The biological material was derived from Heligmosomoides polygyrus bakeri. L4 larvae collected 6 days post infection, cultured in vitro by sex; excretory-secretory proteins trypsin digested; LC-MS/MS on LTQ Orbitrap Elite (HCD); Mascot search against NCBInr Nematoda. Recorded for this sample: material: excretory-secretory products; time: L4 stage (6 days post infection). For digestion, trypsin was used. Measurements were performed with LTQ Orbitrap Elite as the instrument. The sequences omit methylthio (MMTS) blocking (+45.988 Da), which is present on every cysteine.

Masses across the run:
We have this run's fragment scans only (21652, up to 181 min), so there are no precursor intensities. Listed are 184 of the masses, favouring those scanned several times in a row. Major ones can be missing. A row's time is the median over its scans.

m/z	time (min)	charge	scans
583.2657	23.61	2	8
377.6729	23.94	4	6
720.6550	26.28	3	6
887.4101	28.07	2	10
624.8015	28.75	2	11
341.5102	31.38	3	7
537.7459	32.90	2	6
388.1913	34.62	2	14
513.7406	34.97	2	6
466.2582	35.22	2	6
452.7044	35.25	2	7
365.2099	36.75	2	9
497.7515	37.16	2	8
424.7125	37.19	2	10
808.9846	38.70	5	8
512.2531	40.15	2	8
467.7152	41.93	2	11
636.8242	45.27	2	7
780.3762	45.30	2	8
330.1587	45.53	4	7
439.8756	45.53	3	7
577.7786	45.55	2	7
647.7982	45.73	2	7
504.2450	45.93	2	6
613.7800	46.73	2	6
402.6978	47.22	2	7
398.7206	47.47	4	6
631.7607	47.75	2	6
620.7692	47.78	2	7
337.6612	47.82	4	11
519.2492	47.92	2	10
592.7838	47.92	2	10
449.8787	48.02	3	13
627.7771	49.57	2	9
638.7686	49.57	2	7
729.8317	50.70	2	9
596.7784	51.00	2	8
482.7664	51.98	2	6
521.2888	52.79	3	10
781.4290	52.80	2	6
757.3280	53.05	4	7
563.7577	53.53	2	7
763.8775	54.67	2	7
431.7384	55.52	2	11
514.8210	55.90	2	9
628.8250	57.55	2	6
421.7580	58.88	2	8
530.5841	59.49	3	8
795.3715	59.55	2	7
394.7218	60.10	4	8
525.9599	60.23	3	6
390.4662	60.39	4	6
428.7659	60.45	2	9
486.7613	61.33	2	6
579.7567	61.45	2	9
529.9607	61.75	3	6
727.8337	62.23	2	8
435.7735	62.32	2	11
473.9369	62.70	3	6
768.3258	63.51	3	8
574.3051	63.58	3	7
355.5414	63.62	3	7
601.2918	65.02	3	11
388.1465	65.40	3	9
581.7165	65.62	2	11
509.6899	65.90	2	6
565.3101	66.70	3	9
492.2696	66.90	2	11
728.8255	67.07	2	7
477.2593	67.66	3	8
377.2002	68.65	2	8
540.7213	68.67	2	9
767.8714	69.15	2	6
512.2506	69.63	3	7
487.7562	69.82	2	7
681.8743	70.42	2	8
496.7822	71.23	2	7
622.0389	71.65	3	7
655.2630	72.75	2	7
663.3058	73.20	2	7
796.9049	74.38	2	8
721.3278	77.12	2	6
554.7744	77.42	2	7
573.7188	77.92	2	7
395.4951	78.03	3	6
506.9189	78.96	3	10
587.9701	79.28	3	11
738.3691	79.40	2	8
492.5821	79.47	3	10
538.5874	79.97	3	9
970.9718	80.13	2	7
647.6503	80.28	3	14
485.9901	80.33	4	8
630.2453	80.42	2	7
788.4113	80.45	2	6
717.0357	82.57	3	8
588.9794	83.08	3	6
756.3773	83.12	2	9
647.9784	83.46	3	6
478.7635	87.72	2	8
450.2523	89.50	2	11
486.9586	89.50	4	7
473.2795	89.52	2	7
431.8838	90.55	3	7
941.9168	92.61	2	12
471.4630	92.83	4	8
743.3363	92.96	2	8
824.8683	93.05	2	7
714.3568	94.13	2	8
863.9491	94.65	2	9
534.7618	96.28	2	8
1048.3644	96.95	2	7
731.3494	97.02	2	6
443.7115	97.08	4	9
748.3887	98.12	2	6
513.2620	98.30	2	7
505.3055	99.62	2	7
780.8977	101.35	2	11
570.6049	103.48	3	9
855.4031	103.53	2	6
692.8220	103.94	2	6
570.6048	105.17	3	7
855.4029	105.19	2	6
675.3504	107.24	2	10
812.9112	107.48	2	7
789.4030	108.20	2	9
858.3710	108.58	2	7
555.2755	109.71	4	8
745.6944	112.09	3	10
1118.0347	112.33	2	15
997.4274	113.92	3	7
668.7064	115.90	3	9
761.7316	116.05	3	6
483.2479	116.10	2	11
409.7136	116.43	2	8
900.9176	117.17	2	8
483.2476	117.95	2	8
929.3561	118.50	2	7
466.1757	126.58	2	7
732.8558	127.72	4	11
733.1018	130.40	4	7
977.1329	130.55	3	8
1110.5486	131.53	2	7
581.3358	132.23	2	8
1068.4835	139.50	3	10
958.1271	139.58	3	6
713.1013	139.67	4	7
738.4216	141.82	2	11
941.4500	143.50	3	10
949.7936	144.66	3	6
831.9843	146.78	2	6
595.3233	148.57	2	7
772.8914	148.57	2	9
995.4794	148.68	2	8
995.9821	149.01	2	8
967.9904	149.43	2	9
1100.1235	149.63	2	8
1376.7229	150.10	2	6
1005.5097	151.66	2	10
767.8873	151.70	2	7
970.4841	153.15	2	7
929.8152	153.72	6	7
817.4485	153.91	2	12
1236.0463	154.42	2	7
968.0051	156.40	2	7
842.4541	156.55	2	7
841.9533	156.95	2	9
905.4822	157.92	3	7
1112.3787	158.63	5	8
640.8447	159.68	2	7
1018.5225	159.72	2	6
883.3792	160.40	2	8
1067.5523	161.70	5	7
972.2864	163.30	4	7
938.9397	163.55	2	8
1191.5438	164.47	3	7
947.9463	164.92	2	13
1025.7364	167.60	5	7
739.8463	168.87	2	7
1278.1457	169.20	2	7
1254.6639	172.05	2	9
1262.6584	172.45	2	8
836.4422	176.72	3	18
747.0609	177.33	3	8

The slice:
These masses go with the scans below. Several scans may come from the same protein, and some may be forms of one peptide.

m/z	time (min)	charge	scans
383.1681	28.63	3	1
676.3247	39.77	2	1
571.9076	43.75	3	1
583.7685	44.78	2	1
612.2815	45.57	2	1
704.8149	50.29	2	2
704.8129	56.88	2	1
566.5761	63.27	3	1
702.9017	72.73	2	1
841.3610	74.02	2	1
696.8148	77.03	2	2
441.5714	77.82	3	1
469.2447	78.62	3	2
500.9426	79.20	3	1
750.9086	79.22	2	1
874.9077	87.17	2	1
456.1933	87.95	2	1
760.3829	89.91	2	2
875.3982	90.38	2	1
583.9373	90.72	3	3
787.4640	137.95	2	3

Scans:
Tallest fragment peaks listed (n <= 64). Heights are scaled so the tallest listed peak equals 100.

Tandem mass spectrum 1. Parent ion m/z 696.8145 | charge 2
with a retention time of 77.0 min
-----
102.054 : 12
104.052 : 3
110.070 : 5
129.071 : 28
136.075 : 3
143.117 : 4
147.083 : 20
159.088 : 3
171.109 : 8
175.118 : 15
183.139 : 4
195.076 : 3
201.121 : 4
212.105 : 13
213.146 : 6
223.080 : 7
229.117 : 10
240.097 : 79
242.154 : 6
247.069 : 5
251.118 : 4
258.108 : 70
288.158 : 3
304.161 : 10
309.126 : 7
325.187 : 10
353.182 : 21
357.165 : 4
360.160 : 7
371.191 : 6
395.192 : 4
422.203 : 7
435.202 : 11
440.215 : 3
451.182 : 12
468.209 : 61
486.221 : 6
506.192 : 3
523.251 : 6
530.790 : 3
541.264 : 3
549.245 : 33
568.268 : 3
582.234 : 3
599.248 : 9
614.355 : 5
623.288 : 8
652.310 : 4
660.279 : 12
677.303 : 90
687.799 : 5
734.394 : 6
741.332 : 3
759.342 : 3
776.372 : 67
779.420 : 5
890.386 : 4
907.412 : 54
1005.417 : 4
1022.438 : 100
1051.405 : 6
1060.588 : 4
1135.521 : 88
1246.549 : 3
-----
Interpretation: EQLDMVQNMER (prob. 0.99)
Annotation: a1 102.054 | M immonium 104.052 | y1 175.118 | int. LD-CO 201.121 | int. LD 229.117 | b2-H2O 240.097 | b2 258.108 | y2 304.161 | b3-H2O 353.182 | int. LDM 360.160 | b3 371.191 | y3 435.202 | b4-H2O 468.209 | b4 486.221 | y4 549.245 | y9^2+ 568.268 | b5-H2O 599.248 | y10-H2O^2+ 623.288 | y5-NH3 660.279 | y5 677.303 | y6-NH3 759.342 | y6 776.372 | y7-NH3 890.386 | y7 907.412 | y8-NH3 1005.417 | y8 1022.438 | y9 1135.521 | y10-NH3 1246.549

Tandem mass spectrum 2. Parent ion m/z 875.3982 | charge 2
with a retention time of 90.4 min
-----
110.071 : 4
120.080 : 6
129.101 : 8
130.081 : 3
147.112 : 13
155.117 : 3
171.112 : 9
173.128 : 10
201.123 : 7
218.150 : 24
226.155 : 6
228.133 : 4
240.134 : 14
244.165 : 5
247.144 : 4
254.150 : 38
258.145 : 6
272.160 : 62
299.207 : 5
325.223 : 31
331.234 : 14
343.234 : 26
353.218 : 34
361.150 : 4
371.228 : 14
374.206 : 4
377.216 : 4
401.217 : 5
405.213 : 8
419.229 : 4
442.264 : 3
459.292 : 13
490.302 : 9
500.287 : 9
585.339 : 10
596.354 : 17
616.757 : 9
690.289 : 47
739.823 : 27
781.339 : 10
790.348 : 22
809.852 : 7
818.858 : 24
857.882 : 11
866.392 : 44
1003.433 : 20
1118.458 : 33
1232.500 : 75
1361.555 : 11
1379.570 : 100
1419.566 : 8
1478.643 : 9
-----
Interpretation: LGTVFNDECQ(deam)HQLAK (prob. 0.98)
Annotation: H immonium 110.071 | F immonium 120.080 | y1-H2O 129.101 | y1 147.112 | b2 171.112 | y2-NH3 201.123 | y2 218.150 | int. GTV-H2O 240.134 | a3 244.165 | int. VF 247.144 | b3-H2O 254.150 | int. GTV 258.145 | b3 272.160 | y3 331.234 | a4 343.234 | b4-H2O 353.218 | b4 371.228 | int. GTVF 405.213 | y4-NH3 442.264 | y4 459.292 | b5-H2O 500.287 | y5 596.354 | y10^2+ 616.757 | y11^2+ 690.289 | y12^2+ 739.823 | y13-H2O^2+ 781.339 | y13^2+ 790.348 | y14-H2O^2+ 809.852 | y14^2+ 818.858 | precursor-H2O^2+ 866.392 | y8 1003.433 | y9 1118.458 | y10 1232.500 | y11-H2O 1361.555 | y11 1379.570 | b12 1419.566 | y12 1478.643

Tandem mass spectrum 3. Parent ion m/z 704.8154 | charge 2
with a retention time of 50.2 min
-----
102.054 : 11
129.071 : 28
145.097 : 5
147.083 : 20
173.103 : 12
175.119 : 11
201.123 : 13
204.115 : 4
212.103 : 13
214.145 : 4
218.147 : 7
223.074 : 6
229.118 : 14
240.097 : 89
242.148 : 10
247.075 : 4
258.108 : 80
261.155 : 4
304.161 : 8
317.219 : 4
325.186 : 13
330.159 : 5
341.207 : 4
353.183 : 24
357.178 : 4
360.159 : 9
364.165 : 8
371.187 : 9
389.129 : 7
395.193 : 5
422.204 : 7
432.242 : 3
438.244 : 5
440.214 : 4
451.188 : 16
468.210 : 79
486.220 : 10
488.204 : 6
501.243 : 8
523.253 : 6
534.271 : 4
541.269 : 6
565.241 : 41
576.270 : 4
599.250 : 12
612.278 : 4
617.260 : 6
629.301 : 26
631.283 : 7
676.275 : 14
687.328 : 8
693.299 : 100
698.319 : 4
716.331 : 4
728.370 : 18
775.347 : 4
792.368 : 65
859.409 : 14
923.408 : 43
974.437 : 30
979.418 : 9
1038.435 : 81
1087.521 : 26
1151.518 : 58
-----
Against scan 1, this peptide measures about 16.00 Da heavier. Shared peaks include scan 1's b2, b4, y1 and y2. Shifted by that mass: that scan's y4 to 565.241, y5 to 693.299, y6 to 792.368, y7 to 923.408, y8 to 1038.435.
Interpretation: EQLDMVQNM(ox)ER (prob. 0.99)
Annotation: a1 102.054 | y1 175.119 | int. LD-CO 201.123 | int. LD 229.118 | b2-H2O 240.097 | int. QL 242.148 | int. DM 247.075 | b2 258.108 | y2 304.161 | b3-H2O 353.183 | int. QLD 357.178 | int. LDM 360.159 | b4-H2O 468.210 | b4 486.220 | y4-CH4SO 501.243 | y4 565.241 | b5-H2O 599.250 | b5 617.260 | y5-CH4SO 629.301 | y10-H2O^2+ 631.283 | y5-NH3 676.275 | y5 693.299 | b6-H2O 698.319 | b6 716.331 | y6-CH4SO 728.370 | y6-NH3 775.347 | y6 792.368 | y7-CH4SO 859.409 | y7 923.408 | y8-CH4SO 974.437 | y8 1038.435 | y9-CH4SO 1087.521 | y9 1151.518

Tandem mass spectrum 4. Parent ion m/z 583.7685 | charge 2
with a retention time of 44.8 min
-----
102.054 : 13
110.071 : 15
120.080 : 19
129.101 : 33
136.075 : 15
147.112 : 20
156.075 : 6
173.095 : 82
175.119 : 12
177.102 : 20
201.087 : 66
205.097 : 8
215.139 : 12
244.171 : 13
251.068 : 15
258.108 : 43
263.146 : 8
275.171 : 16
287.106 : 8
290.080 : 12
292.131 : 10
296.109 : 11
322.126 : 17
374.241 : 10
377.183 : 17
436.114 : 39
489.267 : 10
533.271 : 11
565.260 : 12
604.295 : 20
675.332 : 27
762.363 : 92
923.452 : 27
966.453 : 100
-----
Interpretation: AEGFSADDVQK (prob. 0.99)
Annotation: E immonium 102.054 | F immonium 120.080 | y1-H2O 129.101 | y1 147.112 | int. GF-CO 177.102 | b2 201.087 | int. GF 205.097 | b3 258.108 | y2 275.171 | int. GFS 292.131 | y3 374.241 | y4 489.267 | y5 604.295 | y6 675.332 | y7 762.363 | y9 966.453

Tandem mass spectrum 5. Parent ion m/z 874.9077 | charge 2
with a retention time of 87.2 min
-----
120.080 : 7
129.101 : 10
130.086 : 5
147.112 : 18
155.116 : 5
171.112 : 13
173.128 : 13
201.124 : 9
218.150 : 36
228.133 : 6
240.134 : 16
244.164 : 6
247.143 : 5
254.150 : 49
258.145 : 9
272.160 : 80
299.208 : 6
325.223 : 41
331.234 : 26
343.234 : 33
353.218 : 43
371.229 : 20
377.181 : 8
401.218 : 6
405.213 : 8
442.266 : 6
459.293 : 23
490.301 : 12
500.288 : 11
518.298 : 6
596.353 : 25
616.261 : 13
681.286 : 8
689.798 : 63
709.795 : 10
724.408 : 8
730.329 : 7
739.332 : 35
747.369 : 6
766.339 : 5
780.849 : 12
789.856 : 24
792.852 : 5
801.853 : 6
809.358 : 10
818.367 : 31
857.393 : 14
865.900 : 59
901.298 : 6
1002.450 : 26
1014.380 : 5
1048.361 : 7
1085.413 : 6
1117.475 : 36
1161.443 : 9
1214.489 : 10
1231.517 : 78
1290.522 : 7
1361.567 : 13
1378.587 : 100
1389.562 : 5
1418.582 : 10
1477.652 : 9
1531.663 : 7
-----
Relative to scan 2, this peptide measures about 0.98 Da lighter. The peaks in common include scan 2's b2, b3, b4, y1, y2, y3, y4 and y5. Shifted by that mass, divided by the ion's charge: scan 2's b12 to 1418.582, y8 to 1002.450, y9 to 1117.475, y10 to 1231.517, y10^2+ to 616.261.
Interpretation: LGTVFNDECQHQLAK (prob. 0.99)
Annotation: F immonium 120.080 | y1-H2O 129.101 | y1-NH3 130.086 | y1 147.112 | b2 171.112 | y2-NH3 201.124 | y2 218.150 | int. GTV-H2O 240.134 | a3 244.164 | int. VF 247.143 | b3-H2O 254.150 | int. GTV 258.145 | b3 272.160 | y3 331.234 | a4 343.234 | b4-H2O 353.218 | b4 371.229 | int. GTVF 405.213 | y4-NH3 442.266 | y4 459.293 | a5 490.301 | b5-H2O 500.288 | b5 518.298 | y5 596.353 | y10^2+ 616.261 | y11-NH3^2+ 681.286 | y11^2+ 689.798 | b12^2+ 709.795 | y6 724.408 | y12^2+ 739.332 | b7 747.369 | b13^2+ 766.339 | y13-H2O^2+ 780.849 | y13^2+ 789.856 | b14-H2O^2+ 792.852 | b14^2+ 801.853 | y14-H2O^2+ 809.358 | y14^2+ 818.367 | precursor-H2O^2+ 865.900 | y8 1002.450 | y9 1117.475 | y10-NH3 1214.489 | y10 1231.517 | b11 1290.522 | y11-NH3 1361.567 | y11 1378.587 | b12 1418.582 | y12 1477.652 | b13 1531.663

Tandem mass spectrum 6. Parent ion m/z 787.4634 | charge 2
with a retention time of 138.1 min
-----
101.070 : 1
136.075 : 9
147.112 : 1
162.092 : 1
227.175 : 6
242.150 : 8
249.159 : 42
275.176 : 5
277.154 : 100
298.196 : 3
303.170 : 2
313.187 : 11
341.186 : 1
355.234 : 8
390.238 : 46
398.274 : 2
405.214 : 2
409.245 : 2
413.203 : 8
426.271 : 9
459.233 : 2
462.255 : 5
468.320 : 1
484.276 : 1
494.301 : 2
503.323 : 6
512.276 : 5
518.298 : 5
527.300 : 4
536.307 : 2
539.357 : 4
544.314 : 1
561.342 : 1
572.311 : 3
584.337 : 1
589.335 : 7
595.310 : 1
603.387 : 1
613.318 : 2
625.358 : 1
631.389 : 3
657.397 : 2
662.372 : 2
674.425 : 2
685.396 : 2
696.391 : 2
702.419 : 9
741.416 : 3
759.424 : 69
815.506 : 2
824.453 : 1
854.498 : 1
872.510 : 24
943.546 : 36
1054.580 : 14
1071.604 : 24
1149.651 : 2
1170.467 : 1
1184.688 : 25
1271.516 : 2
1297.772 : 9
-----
Interpretation: IYILQALPSLDVTK (prob. 0.99)
Annotation: Q immonium 101.070 | Y immonium 136.075 | y1 147.112 | int. IL 227.175 | int. LQ 242.150 | a2 249.159 | b2 277.154 | int. LQA 313.187 | int. ILQ 355.234 | b3 390.238 | int. PSLD 413.203 | int. ILQA 426.271 | y4 462.255 | b4 503.323 | int. YILQ 518.298 | y10-H2O^2+ 527.300 | y10^2+ 536.307 | y11-NH3^2+ 584.337 | int. PSLDVT 613.318 | y6 662.372 | a6 674.425 | b6-NH3 685.396 | b6 702.419 | y7-H2O 741.416 | y7 759.424 | b7 815.506 | y8-H2O 854.498 | y8 872.510 | y9 943.546 | y10-NH3 1054.580 | y10 1071.604 | y11 1184.688 | y12 1297.772

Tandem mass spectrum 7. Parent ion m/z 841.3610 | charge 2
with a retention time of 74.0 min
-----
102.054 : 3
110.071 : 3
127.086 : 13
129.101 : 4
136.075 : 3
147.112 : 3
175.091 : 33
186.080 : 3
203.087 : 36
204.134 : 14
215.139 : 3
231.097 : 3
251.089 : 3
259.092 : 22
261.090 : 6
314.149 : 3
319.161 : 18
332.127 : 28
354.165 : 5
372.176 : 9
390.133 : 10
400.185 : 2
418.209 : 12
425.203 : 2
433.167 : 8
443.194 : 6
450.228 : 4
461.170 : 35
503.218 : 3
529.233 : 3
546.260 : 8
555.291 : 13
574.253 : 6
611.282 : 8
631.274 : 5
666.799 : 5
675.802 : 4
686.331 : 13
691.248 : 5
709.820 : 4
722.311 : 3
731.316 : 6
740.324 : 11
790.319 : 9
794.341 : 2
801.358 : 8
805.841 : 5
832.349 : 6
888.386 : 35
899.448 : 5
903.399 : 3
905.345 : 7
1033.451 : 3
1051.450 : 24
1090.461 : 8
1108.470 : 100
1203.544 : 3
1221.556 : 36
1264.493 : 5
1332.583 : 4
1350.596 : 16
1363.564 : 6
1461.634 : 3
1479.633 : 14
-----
Interpretation: AMEELGYSDMHVDGK (prob. 0.99)
Annotation: E immonium 102.054 | H immonium 110.071 | y1-H2O 129.101 | Y immonium 136.075 | y1 147.112 | a2 175.091 | b2 203.087 | y2 204.134 | int. EE-CO 231.097 | int. EE 259.092 | int. ME 261.090 | y3 319.161 | b3 332.127 | int. EEL-H2O 354.165 | int. EEL 372.176 | int. MEE 390.133 | b4 461.170 | int. MEEL 503.218 | a5 546.260 | y5 555.291 | b5 574.253 | y11^2+ 611.282 | b6 631.274 | y12-H2O^2+ 666.799 | y12^2+ 675.802 | y6 686.331 | y13-H2O^2+ 731.316 | y13^2+ 740.324 | b7 794.341 | y7 801.358 | y14^2+ 805.841 | y8 888.386 | y9 1051.450 | y10-H2O 1090.461 | y10 1108.470 | y11-H2O 1203.544 | y11 1221.556 | b11 1264.493 | y12-H2O 1332.583 | y12 1350.596 | b12 1363.564 | y13-H2O 1461.634 | y13 1479.633

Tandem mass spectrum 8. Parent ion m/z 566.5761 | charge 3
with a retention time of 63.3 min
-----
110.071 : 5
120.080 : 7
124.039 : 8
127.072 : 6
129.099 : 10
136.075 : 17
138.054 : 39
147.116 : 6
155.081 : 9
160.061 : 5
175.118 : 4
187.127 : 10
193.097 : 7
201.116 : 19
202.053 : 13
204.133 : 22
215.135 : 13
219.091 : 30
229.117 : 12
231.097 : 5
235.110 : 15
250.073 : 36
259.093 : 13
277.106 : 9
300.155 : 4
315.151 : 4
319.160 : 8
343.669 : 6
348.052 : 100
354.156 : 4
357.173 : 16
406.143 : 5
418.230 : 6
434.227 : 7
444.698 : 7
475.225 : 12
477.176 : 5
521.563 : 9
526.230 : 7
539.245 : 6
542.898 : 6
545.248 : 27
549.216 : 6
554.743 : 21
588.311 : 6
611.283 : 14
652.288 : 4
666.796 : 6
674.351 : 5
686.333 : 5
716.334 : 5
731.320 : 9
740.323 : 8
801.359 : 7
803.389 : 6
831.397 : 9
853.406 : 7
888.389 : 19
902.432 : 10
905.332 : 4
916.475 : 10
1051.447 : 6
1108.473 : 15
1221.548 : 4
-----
Against scan 7, this peptide measures about 16.00 Da heavier. Recurring here: scan 7's y6, y7, y8, y9, y10, y11, y11^2+ and y13^2+.
Interpretation: AM(ox)EELGYSDMHVDGK (prob. 0.99)
Annotation: H immonium 110.071 | Y immonium 136.075 | y1 147.116 | b2-CH4SO 155.081 | y2 204.133 | int. ELG 300.155 | y3 319.160 | y6^2+ 343.669 | y4 418.230 | y8^2+ 444.698 | y9^2+ 526.230 | y14^3+ 542.898 | precursor-CH4SO^3+ 545.248 | y10^2+ 554.743 | y11^2+ 611.283 | y12-H2O^2+ 666.796 | y6 686.333 | y13-H2O^2+ 731.320 | y13^2+ 740.323 | y7 801.359 | y8 888.389 | y9 1051.447 | y10 1108.473 | y11 1221.548

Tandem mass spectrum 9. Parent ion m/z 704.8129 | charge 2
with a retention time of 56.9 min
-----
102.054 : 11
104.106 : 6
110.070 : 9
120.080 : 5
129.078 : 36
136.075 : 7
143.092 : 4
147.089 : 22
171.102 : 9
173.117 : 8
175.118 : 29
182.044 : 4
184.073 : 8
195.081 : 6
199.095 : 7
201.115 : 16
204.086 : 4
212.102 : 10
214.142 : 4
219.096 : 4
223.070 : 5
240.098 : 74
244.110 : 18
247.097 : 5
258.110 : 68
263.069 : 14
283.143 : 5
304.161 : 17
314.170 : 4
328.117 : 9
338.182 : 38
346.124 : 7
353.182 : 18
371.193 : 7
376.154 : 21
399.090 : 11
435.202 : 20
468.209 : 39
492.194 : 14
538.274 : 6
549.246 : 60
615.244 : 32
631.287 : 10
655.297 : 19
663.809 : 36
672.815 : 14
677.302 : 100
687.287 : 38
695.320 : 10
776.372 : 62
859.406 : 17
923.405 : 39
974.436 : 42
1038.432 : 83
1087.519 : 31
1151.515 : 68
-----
The same precursor as scan 3, but 7 min later. A modification may sit on another residue here, which would move the fragments between the two sites. Shared peaks include that scan's b2, y1, y2, y7, y8 and y9.
Interpretation: EQLDM(ox)VQNMER (prob. 0.99)
Annotation: a1 102.054 | y1 175.118 | b2-H2O 240.098 | b2 258.110 | int. DM(ox) 263.069 | y2 304.161 | b3-H2O 353.182 | b3 371.193 | int. LDM(ox) 376.154 | y3 435.202 | b4-H2O 468.209 | y4 549.246 | b5-H2O 615.244 | y10-H2O^2+ 631.287 | precursor-CH4SO^2+ 672.815 | y5 677.302 | y6 776.372 | y7-CH4SO 859.406 | y7 923.405 | y8-CH4SO 974.436 | y8 1038.432 | y9-CH4SO 1087.519 | y9 1151.515

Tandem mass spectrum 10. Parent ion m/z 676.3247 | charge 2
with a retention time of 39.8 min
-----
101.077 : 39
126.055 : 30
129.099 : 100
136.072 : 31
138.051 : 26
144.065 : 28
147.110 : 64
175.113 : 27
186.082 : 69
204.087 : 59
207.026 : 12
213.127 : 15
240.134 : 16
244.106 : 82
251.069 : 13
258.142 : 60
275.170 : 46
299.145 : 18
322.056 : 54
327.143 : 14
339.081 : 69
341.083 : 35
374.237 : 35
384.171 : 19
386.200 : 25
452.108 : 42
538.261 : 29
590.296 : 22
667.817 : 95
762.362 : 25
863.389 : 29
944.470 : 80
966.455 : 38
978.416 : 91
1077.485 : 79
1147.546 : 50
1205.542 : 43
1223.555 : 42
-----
Relative to scan 4, the neutral mass is about 185.11 Da heavier. The peaks in common include that scan's y1, y2, y3, y7 and y9. Shifted by that mass: that scan's b2 to 386.200 (b4 here).
Interpretation: KGAEGFSADDVQK (prob. 0.99)
Annotation: y1 147.110 | b3-NH3 240.134 | y2-NH3 258.142 | y2 275.170 | y3 374.237 | b4 386.200 | b6 590.296 | precursor-NH3^2+ 667.817 | y7 762.362 | b9 863.389 | y9 966.455 | b10 978.416 | b11 1077.485 | b12 1205.542 | y12 1223.555

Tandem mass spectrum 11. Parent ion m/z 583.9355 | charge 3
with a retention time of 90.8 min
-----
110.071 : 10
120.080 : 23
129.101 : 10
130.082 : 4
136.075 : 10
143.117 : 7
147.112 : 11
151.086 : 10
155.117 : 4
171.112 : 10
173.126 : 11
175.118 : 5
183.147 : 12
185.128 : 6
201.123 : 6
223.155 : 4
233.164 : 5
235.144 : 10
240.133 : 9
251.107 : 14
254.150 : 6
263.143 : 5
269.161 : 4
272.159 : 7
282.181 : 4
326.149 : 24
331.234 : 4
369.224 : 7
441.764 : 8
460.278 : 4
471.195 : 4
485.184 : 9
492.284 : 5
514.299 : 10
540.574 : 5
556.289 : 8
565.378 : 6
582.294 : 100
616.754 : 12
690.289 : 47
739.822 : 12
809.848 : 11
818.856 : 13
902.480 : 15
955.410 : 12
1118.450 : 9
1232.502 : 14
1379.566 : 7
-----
The same neutral mass as scan 2, at another charge and at about the same time. A modification may sit on another residue here, which would move the fragments between the two sites. Recurring here: that scan's y3, y9, y10, y10^2+, y11, y11^2+, y12^2+ and y14^2+.
Interpretation: LGTVFNDECQHQ(deam)LAK (prob. 0.85) or LGTVFNDECQ(deam)HQLAK (prob. 0.10)
The doubt is over which residue is modified.
Annotation (top candidate): H immonium 110.071 | F immonium 120.080 | y1-H2O 129.101 | a2 143.117 | y1 147.112 | b2 171.112 | y2-NH3 201.123 | b3-H2O 254.150 | b3 272.159 | y3 331.234 | y4 460.278 | y10^2+ 616.754 | y11^2+ 690.289 | y12^2+ 739.822 | y14-H2O^2+ 809.848 | y14^2+ 818.856 | y9 1118.450 | y10 1232.502 | y11 1379.566

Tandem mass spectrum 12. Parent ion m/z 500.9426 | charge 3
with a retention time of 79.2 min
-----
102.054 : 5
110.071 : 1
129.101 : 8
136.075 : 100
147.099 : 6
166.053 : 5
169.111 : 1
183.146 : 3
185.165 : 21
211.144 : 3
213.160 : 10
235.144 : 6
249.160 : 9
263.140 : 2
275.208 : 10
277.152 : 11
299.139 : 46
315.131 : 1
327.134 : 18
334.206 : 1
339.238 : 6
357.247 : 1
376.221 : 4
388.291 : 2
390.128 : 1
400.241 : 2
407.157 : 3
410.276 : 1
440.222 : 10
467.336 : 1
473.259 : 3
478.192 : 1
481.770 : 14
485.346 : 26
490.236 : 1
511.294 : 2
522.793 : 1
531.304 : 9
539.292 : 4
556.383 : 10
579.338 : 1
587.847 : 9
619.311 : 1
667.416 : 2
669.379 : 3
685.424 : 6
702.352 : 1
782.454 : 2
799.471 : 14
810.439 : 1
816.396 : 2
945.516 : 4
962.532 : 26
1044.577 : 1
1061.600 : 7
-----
Interpretation: YYLVYNEAPIKK (prob. 0.99)
Annotation: E immonium 102.054 | y1-H2O 129.101 | Y immonium 136.075 | int. LV-CO 185.165 | int. PI 211.144 | int. LV 213.160 | int. VY-CO 235.144 | int. VY 263.140 | y2 275.208 | a2 299.139 | int. NEA 315.131 | b2 327.134 | int. PIK 339.238 | y3 388.291 | y7^2+ 400.241 | int. YNE 407.157 | int. APIK 410.276 | b3 440.222 | y4-H2O 467.336 | y8-NH3^2+ 473.259 | int. YNEA 478.192 | y8^2+ 481.770 | y4 485.346 | a4 511.294 | y9-NH3^2+ 522.793 | y9^2+ 531.304 | b4 539.292 | y5 556.383 | y10-NH3^2+ 579.338 | y10^2+ 587.847 | y6-H2O 667.416 | y11^2+ 669.379 | y6 685.424 | b5 702.352 | y7 799.471 | b6 816.396 | y8 962.532 | y9-NH3 1044.577 | y9 1061.600

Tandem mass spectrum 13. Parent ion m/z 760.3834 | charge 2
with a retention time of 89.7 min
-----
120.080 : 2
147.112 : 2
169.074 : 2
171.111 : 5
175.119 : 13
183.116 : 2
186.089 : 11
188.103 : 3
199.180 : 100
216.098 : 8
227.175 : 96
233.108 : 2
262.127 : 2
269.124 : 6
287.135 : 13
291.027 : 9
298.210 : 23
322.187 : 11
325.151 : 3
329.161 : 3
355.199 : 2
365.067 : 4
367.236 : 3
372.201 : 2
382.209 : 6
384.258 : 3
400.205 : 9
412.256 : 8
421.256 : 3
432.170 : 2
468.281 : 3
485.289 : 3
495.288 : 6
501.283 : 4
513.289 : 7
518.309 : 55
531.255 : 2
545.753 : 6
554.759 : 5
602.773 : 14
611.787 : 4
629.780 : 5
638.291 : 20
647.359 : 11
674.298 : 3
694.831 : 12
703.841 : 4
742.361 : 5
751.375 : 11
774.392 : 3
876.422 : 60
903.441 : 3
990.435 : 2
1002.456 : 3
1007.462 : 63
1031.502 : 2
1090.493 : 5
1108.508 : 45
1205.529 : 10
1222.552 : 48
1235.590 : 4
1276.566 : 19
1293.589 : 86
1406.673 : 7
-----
Interpretation: ILANTMDNEPVFR (prob. 0.99)
Annotation: F immonium 120.080 | y1 175.119 | int. AN 186.089 | int. NT-CO 188.103 | a2 199.180 | int. NT 216.098 | b2 227.175 | int. ANT-H2O 269.124 | int. ANT 287.135 | b3 298.210 | y2 322.187 | a4 384.258 | b4 412.256 | y3 421.256 | b5-H2O 495.288 | y4-NH3 501.283 | y4 518.309 | y9-H2O^2+ 545.753 | y9^2+ 554.759 | y10-H2O^2+ 602.773 | y11-H2O^2+ 638.291 | y12-H2O^2+ 694.831 | y12^2+ 703.841 | precursor-H2O^2+ 751.375 | y7 876.422 | y8-NH3 990.435 | b9 1002.456 | y8 1007.462 | y9-H2O 1090.493 | y9 1108.508 | y10-NH3 1205.529 | y10 1222.552 | y11-NH3 1276.566 | y11 1293.589 | y12 1406.673

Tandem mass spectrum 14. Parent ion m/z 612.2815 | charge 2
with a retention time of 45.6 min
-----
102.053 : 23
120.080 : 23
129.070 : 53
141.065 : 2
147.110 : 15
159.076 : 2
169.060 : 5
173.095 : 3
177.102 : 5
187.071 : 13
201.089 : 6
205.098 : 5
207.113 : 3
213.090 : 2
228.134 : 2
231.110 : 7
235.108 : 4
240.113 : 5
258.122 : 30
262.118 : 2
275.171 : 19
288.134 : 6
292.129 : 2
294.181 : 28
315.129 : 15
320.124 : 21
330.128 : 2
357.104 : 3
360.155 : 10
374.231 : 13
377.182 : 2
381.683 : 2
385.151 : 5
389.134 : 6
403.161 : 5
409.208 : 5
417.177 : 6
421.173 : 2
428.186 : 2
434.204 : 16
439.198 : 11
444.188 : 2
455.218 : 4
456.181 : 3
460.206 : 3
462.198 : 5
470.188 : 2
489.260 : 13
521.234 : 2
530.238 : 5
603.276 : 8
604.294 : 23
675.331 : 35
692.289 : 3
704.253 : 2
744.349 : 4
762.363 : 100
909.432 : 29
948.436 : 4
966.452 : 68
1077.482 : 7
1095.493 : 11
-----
Relative to scan 4, the neutral mass is about 57.03 Da heavier. Recurring here: scan 4's y1, y2, y4, y5, y6, y7 and y9. Shifted by that mass: that scan's b3 to 315.129 (b4 here).
Interpretation: GAEGFSADDVQK (prob. 0.99)
Annotation: E immonium 102.053 | F immonium 120.080 | int. SA-H2O 141.065 | y1 147.110 | int. SA 159.076 | int. EG-H2O 169.060 | int. GF-CO 177.102 | int. EG 187.071 | int. AE 201.089 | int. GF 205.098 | int. FS-CO 207.113 | int. VQ 228.134 | int. FS 235.108 | y2 275.171 | int. GFS 292.129 | b4 315.129 | int. DDV 330.128 | y7^2+ 381.683 | int. EGFS 421.173 | a5 434.204 | b5-H2O 444.188 | y8^2+ 455.218 | b5 462.198 | y4 489.260 | precursor-H2O^2+ 603.276 | y5 604.294 | y6 675.331 | y7-H2O 744.349 | y7 762.363 | y8 909.432 | y9-H2O 948.436 | y9 966.452 | y10-H2O 1077.482 | y10 1095.493

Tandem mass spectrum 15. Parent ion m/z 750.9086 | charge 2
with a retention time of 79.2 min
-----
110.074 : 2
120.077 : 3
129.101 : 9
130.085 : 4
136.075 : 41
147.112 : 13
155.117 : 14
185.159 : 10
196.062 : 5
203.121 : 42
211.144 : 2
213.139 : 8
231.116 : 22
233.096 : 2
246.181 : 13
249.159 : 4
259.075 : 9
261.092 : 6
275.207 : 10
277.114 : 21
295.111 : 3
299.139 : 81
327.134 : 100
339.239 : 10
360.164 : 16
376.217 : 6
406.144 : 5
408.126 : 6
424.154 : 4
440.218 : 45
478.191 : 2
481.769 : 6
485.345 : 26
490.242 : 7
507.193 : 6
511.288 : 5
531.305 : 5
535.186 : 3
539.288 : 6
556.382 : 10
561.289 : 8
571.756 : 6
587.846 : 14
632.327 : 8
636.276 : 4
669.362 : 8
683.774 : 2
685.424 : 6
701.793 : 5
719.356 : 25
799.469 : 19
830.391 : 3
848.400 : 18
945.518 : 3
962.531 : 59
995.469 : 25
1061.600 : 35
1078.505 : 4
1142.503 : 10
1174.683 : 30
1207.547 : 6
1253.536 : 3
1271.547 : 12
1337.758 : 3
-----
The same neutral mass as scan 12, at another charge and at about the same time. The peaks in common include that scan's y5, y6, y7, y8, y8^2+, y9, y9^2+ and y10^2+.
Interpretation: YYLVYNEAPIKK (prob. 0.99)
Annotation: y1-H2O 129.101 | y1-NH3 130.085 | Y immonium 136.075 | y1 147.112 | int. PI 211.144 | y2 275.207 | a2 299.139 | b2 327.134 | int. PIK 339.239 | b3 440.218 | int. YNEA 478.191 | y8^2+ 481.769 | y4 485.345 | y9^2+ 531.305 | b4 539.288 | y5 556.382 | y10^2+ 587.846 | y6 685.424 | y7 799.469 | y8 962.531 | y9 1061.600 | y10 1174.683 | y11 1337.758
Probably co-isolated: VMEM(ox)FESAAEDVK [z=2] - b2 231.116 | y2 246.181 | b4 507.193 | y5 561.289 | y6 632.327 | y7 719.356 | y8 848.400 | y9 995.469 | y10 1142.503 | y11 1271.547

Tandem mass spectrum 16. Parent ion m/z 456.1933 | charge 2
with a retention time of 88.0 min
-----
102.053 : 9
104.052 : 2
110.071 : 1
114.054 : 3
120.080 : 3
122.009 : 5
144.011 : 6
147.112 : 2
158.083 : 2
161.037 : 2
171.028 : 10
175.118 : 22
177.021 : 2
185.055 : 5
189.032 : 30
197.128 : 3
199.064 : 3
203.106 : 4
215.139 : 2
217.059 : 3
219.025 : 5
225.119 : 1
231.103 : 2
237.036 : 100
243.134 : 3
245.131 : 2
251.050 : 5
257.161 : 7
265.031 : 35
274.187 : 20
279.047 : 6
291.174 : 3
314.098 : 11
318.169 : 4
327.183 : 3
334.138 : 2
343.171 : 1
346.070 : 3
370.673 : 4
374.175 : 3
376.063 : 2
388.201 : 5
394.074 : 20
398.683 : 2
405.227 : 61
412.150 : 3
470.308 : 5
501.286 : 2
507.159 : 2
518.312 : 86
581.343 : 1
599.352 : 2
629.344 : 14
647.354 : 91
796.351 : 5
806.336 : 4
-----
Interpretation: DCELMVR (prob. 0.99)
Annotation: M immonium 104.052 | y1 175.118 | int. EL-CO 215.139 | a2 237.036 | int. EL 243.134 | int. LM 245.131 | int. CE-CO 251.050 | y2-NH3 257.161 | b2 265.031 | y2 274.187 | int. CE 279.047 | int. ELM 374.175 | b3-H2O 376.063 | y3-NH3 388.201 | b3 394.074 | y6^2+ 398.683 | y3 405.227 | y4-NH3 501.286 | b4 507.159 | y4 518.312 | y5-H2O 629.344 | y5 647.354 | y6 796.351

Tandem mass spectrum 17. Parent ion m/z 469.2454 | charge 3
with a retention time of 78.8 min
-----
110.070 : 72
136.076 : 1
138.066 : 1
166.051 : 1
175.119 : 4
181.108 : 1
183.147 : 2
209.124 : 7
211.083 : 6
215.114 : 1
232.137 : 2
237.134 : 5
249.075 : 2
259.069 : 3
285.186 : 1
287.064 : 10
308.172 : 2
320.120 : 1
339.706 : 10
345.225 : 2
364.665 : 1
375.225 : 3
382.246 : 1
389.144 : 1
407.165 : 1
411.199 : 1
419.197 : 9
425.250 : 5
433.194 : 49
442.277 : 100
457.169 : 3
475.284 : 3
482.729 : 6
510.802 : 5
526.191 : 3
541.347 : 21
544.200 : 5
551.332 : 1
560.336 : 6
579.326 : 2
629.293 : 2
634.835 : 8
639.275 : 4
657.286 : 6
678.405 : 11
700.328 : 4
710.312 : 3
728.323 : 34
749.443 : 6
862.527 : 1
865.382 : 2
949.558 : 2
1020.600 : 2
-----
Interpretation: HCVASLAHVPLGR (prob. 0.99)
Annotation: H immonium 110.070 | y1 175.119 | y2-NH3 215.114 | int. HV 237.134 | int. CV 249.075 | a2 259.069 | b2 287.064 | int. AHV 308.172 | y6^2+ 339.706 | y3 345.225 | b7^2+ 364.665 | y7^2+ 375.225 | y4-NH3 425.250 | b8^2+ 433.194 | y4 442.277 | b4 457.169 | y9^2+ 475.284 | b9^2+ 482.729 | y10^2+ 510.802 | b5-H2O 526.191 | y5 541.347 | b5 544.200 | y11-H2O^2+ 551.332 | y11^2+ 560.336 | a6 629.293 | y12^2+ 634.835 | b6-H2O 639.275 | b6 657.286 | y6 678.405 | a7 700.328 | b7-H2O 710.312 | b7 728.323 | y7 749.443 | y8 862.527 | b8 865.382 | y9 949.558 | y10 1020.600

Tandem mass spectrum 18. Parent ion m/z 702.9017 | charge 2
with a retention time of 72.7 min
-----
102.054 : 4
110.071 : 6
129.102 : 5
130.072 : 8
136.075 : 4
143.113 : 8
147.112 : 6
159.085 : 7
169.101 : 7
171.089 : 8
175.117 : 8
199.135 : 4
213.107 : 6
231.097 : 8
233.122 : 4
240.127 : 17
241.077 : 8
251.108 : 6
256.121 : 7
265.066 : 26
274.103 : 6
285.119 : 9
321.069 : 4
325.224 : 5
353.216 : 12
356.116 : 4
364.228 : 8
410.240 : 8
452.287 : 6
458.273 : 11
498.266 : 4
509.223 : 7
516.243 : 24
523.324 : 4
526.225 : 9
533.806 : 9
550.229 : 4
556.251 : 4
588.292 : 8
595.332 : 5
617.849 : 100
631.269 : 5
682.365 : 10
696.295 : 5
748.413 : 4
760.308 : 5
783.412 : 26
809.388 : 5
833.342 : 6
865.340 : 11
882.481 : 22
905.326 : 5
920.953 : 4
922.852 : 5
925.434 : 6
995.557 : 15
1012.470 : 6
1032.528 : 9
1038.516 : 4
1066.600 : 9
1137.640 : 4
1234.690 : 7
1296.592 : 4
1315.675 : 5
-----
Interpretation: GIPAALVTSHPSVR (prob. 0.99)
Annotation: H immonium 110.071 | y1 175.117 | int. IPAA 353.216 | b5 410.240 | int. PAALV 452.287 | y4 458.273 | b6 523.324 | y10^2+ 533.806 | y5 595.332 | y12^2+ 617.849 | y6 682.365 | y7 783.412 | y8 882.481 | y9 995.557 | y10 1066.600 | y11 1137.640 | y12 1234.690

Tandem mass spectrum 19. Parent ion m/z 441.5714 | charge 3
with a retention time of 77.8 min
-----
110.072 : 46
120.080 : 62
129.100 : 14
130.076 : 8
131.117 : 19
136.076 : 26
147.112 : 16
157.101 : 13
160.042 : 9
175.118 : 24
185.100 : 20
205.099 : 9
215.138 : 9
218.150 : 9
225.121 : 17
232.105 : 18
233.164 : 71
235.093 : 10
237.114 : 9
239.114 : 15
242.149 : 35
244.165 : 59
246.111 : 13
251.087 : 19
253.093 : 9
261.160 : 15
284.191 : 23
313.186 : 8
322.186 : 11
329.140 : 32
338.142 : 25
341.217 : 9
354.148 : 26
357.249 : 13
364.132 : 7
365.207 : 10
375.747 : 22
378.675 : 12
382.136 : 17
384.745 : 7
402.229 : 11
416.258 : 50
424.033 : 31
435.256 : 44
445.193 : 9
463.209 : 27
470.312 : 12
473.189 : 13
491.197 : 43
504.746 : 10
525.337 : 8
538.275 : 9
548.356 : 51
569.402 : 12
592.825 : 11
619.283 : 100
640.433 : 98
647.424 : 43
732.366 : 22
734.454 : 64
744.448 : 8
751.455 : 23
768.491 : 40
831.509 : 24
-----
Interpretation: HTDHPSVLLFR via the M+1 peak (prob. 0.99)
Annotation: H immonium 110.072 | F immonium 120.080 | y1 175.118 | b2 239.114 | y2 322.186 | b6-H2O^2+ 329.140 | b6^2+ 338.142 | b7-H2O^2+ 378.675 | y7^2+ 416.258 | b4-H2O 473.189 | b4 491.197 | y4 548.356 | y10^2+ 592.825 | y5 647.424 | y6 734.454 | y7 831.509

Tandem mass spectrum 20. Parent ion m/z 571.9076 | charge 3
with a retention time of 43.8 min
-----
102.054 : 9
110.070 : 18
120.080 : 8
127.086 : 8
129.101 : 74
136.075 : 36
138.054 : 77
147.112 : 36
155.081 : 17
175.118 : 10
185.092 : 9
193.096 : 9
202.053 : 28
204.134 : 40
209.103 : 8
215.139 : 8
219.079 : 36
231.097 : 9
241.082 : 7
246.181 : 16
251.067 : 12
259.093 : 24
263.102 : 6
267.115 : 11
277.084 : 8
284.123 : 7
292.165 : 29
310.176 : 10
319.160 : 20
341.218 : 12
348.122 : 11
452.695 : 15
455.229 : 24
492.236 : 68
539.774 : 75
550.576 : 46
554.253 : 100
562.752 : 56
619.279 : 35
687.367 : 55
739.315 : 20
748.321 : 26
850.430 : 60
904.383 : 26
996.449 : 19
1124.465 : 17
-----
Compared with scan 8, this peptide measures about 15.99 Da heavier. Shared peaks include scan 8's y1, y2 and y3. Moved by the same mass, divided by the ion's charge: scan 8's y8 to 904.383, y8^2+ to 452.695, y10 to 1124.465, y11^2+ to 619.279, y13^2+ to 748.321.
Interpretation: AM(ox)EELGYSDM(ox)HVDGK (prob. 0.99)
Annotation: E immonium 102.054 | H immonium 110.070 | y1-H2O 129.101 | Y immonium 136.075 | y1 147.112 | b2-CH4SO 155.081 | y2 204.134 | b2 219.079 | b3-CH4SO 284.123 | y3 319.160 | b3 348.122 | y8^2+ 452.695 | precursor-CH4SO^3+ 550.576 | y11^2+ 619.279 | y13-H2O^2+ 739.315 | y13^2+ 748.321 | y8 904.383 | y10 1124.465

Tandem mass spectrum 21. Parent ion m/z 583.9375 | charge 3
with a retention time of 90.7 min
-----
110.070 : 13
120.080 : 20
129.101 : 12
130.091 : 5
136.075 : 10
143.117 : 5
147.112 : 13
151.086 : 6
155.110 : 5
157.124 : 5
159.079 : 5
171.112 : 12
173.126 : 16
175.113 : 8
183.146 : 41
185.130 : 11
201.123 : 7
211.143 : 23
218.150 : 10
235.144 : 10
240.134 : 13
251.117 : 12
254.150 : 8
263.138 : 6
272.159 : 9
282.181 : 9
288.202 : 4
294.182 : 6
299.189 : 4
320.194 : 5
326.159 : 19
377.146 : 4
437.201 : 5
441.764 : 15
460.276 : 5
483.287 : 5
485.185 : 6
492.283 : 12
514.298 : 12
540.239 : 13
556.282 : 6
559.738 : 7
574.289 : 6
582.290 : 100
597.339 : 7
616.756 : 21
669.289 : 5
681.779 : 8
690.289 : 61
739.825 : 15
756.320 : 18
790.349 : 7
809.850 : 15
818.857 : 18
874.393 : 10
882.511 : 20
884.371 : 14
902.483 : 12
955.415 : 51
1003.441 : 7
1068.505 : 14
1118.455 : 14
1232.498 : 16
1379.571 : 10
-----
The same precursor as scan 11 and at about the same time. Recurring here: scan 11's y4, y9, y10, y10^2+, y11, y11^2+, y12^2+ and y14^2+.
Interpretation: LGTVFNDECQHQ(deam)LAK (prob. 0.95)
Annotation: H immonium 110.070 | F immonium 120.080 | y1-H2O 129.101 | a2 143.117 | y1 147.112 | b2 171.112 | y2-NH3 201.123 | y2 218.150 | b3-H2O 254.150 | b3 272.159 | int. FND 377.146 | y4 460.276 | y9^2+ 559.738 | y5 597.339 | y10^2+ 616.756 | y11-NH3^2+ 681.779 | y11^2+ 690.289 | y12^2+ 739.825 | y13^2+ 790.349 | y14-H2O^2+ 809.850 | y14^2+ 818.857 | y7 874.393 | y8 1003.441 | y9 1118.455 | y10 1232.498 | y11 1379.571

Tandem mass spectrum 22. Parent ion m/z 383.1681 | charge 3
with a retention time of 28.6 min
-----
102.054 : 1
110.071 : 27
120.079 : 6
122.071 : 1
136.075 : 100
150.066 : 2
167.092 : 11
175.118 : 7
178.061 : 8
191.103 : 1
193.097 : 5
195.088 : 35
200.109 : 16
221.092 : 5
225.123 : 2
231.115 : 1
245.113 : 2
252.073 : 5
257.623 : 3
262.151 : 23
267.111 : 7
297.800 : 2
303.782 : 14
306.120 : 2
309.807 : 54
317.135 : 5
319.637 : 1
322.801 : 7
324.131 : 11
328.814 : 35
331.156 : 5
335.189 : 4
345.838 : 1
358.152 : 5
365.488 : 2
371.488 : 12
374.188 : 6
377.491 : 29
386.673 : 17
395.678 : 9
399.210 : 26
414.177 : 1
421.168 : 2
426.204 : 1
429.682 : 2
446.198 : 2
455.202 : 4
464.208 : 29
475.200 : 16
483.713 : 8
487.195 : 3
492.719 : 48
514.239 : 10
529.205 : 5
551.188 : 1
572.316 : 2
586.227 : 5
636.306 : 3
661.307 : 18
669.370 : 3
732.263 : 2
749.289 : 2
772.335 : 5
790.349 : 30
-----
Interpretation: YGHEFDHSR (prob. 0.99)
Annotation: E immonium 102.054 | H immonium 110.071 | F immonium 120.079 | Y immonium 136.075 | int. GH-CO 167.092 | y1 175.118 | y3-H2O^2+ 191.103 | a2 193.097 | int. GH 195.088 | y3^2+ 200.109 | b2 221.092 | y4^2+ 257.623 | y2 262.151 | int. HE 267.111 | int. GHE-H2O 306.120 | y7^3+ 309.807 | int. GHE 324.131 | y8^3+ 328.814 | y5^2+ 331.156 | b3 358.152 | precursor-NH3^3+ 377.491 | y6-H2O^2+ 386.673 | y6^2+ 395.678 | y3 399.210 | int. HEF 414.177 | y7-H2O^2+ 455.202 | y7^2+ 464.208 | y8-H2O^2+ 483.713 | b4 487.195 | y8^2+ 492.719 | y4 514.239 | int. HEFD 529.205 | y5 661.307 | b6 749.289 | y6-H2O 772.335 | y6 790.349

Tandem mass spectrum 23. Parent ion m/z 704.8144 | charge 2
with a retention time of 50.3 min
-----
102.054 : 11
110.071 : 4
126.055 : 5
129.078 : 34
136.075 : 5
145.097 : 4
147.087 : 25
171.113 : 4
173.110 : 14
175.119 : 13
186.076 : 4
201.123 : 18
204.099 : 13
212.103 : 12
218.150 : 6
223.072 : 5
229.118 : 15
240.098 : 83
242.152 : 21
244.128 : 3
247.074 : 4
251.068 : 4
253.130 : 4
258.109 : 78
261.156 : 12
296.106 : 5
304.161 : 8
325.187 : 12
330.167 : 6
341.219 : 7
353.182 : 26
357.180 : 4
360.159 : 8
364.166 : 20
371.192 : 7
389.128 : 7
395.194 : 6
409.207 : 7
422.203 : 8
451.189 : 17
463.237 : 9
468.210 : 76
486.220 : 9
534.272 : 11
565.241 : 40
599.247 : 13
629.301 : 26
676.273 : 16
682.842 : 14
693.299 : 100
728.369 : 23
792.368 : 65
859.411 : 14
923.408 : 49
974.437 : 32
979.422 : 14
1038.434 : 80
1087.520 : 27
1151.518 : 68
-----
The same precursor as scan 3 and at about the same time. Shared peaks include scan 3's y1, y2, y4, y5, y6, y7, y8 and y9.
Interpretation: EQLDMVQNM(ox)ER (prob. 0.99)
Annotation: a1 102.054 | y1 175.119 | int. LD-CO 201.123 | int. LD 229.118 | b2-H2O 240.098 | int. QL 242.152 | int. DM 247.074 | b2 258.109 | y2 304.161 | b3-H2O 353.182 | int. QLD 357.180 | int. LDM 360.159 | b3 371.192 | b4-H2O 468.210 | b4 486.220 | y4 565.241 | b5-H2O 599.247 | y5-CH4SO 629.301 | y5-NH3 676.273 | y5 693.299 | y6-CH4SO 728.369 | y6 792.368 | y7-CH4SO 859.411 | y7 923.408 | y8-CH4SO 974.437 | y8 1038.434 | y9-CH4SO 1087.520 | y9 1151.518

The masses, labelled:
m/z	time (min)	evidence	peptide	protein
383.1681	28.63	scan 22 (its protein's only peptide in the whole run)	YGHEFDHSR	Thyroglobulin type-1 domain-containing protein (A0A3P7ZBR9) (rests on one peptide)
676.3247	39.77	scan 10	KGAEGFSADDVQK	GLOBIN domain-containing protein (A0A183GM68)
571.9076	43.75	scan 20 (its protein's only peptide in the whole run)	AM(ox)EELGYSDM(ox)HVDGK	Sushi domain-containing protein (A0A3P8FZW2) (rests on one peptide)
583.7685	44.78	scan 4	AEGFSADDVQK	GLOBIN domain-containing protein (A0A183GM68)
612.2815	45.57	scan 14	GAEGFSADDVQK	GLOBIN domain-containing protein (A0A183GM68)
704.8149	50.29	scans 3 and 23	EQLDMVQNM(ox)ER	SGNH domain-containing protein (A0A3P7WJ20)
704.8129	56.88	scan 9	EQLDM(ox)VQNMER	SGNH domain-containing protein (A0A3P7WJ20)
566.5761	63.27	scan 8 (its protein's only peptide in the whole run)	AM(ox)EELGYSDMHVDGK	Sushi domain-containing protein (A0A3P8FZW2) (rests on one peptide)
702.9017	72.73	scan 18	GIPAALVTSHPSVR	D-lactate dehydratase (A0A183FID5)
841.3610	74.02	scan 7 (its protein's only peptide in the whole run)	AMEELGYSDMHVDGK	Sushi domain-containing protein (A0A3P8FZW2) (rests on one peptide)
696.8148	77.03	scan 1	EQLDMVQNMER	SGNH domain-containing protein (A0A3P7WJ20)
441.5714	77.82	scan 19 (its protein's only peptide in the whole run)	HTDHPSVLLFR via the M+1 peak	Hypoxia up-regulated protein 1 (A0A183F659) (rests on one peptide)
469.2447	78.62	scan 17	HCVASLAHVPLGR	GLOBIN domain-containing protein (A0A183GM68)
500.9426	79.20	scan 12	YYLVYNEAPIKK	SGNH domain-containing protein (A0A3P7WJ20)
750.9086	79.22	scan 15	YYLVYNEAPIKK	SGNH domain-containing protein (A0A3P7WJ20)
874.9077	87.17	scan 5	LGTVFNDECQHQLAK	GLOBIN domain-containing protein (A0A183GM68)
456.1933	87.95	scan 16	DCELMVR	SGNH domain-containing protein (A0A3P7WJ20)
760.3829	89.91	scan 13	ILANTMDNEPVFR	GLOBIN domain-containing protein (A0A183GM68)
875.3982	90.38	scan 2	LGTVFNDECQ(deam)HQLAK	GLOBIN domain-containing protein (A0A183GM68)
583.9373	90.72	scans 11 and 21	LGTVFNDECQHQ(deam)LAK	GLOBIN domain-containing protein (A0A183GM68)
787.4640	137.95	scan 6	IYILQALPSLDVTK	SGNH domain-containing protein (A0A3P7WJ20)

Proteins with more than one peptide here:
- Scans 1, 3, 6, 9, 12, 15, 16 and 23: 4 peptides of SGNH domain-containing protein (HPBE_LOCUS4398, A0A3P7WJ20). These scans cover residues 141-147, 199-209 and 214-239 of its 324 residues.
- Scans 2, 4, 5, 10, 11, 13, 14, 17 and 21: 6 peptides of GLOBIN domain-containing protein (HPBE_LOCUS23787, A0A183GM68). These scans cover residues 7-19, 44-56, 73-85 and 133-147 of its 153 residues.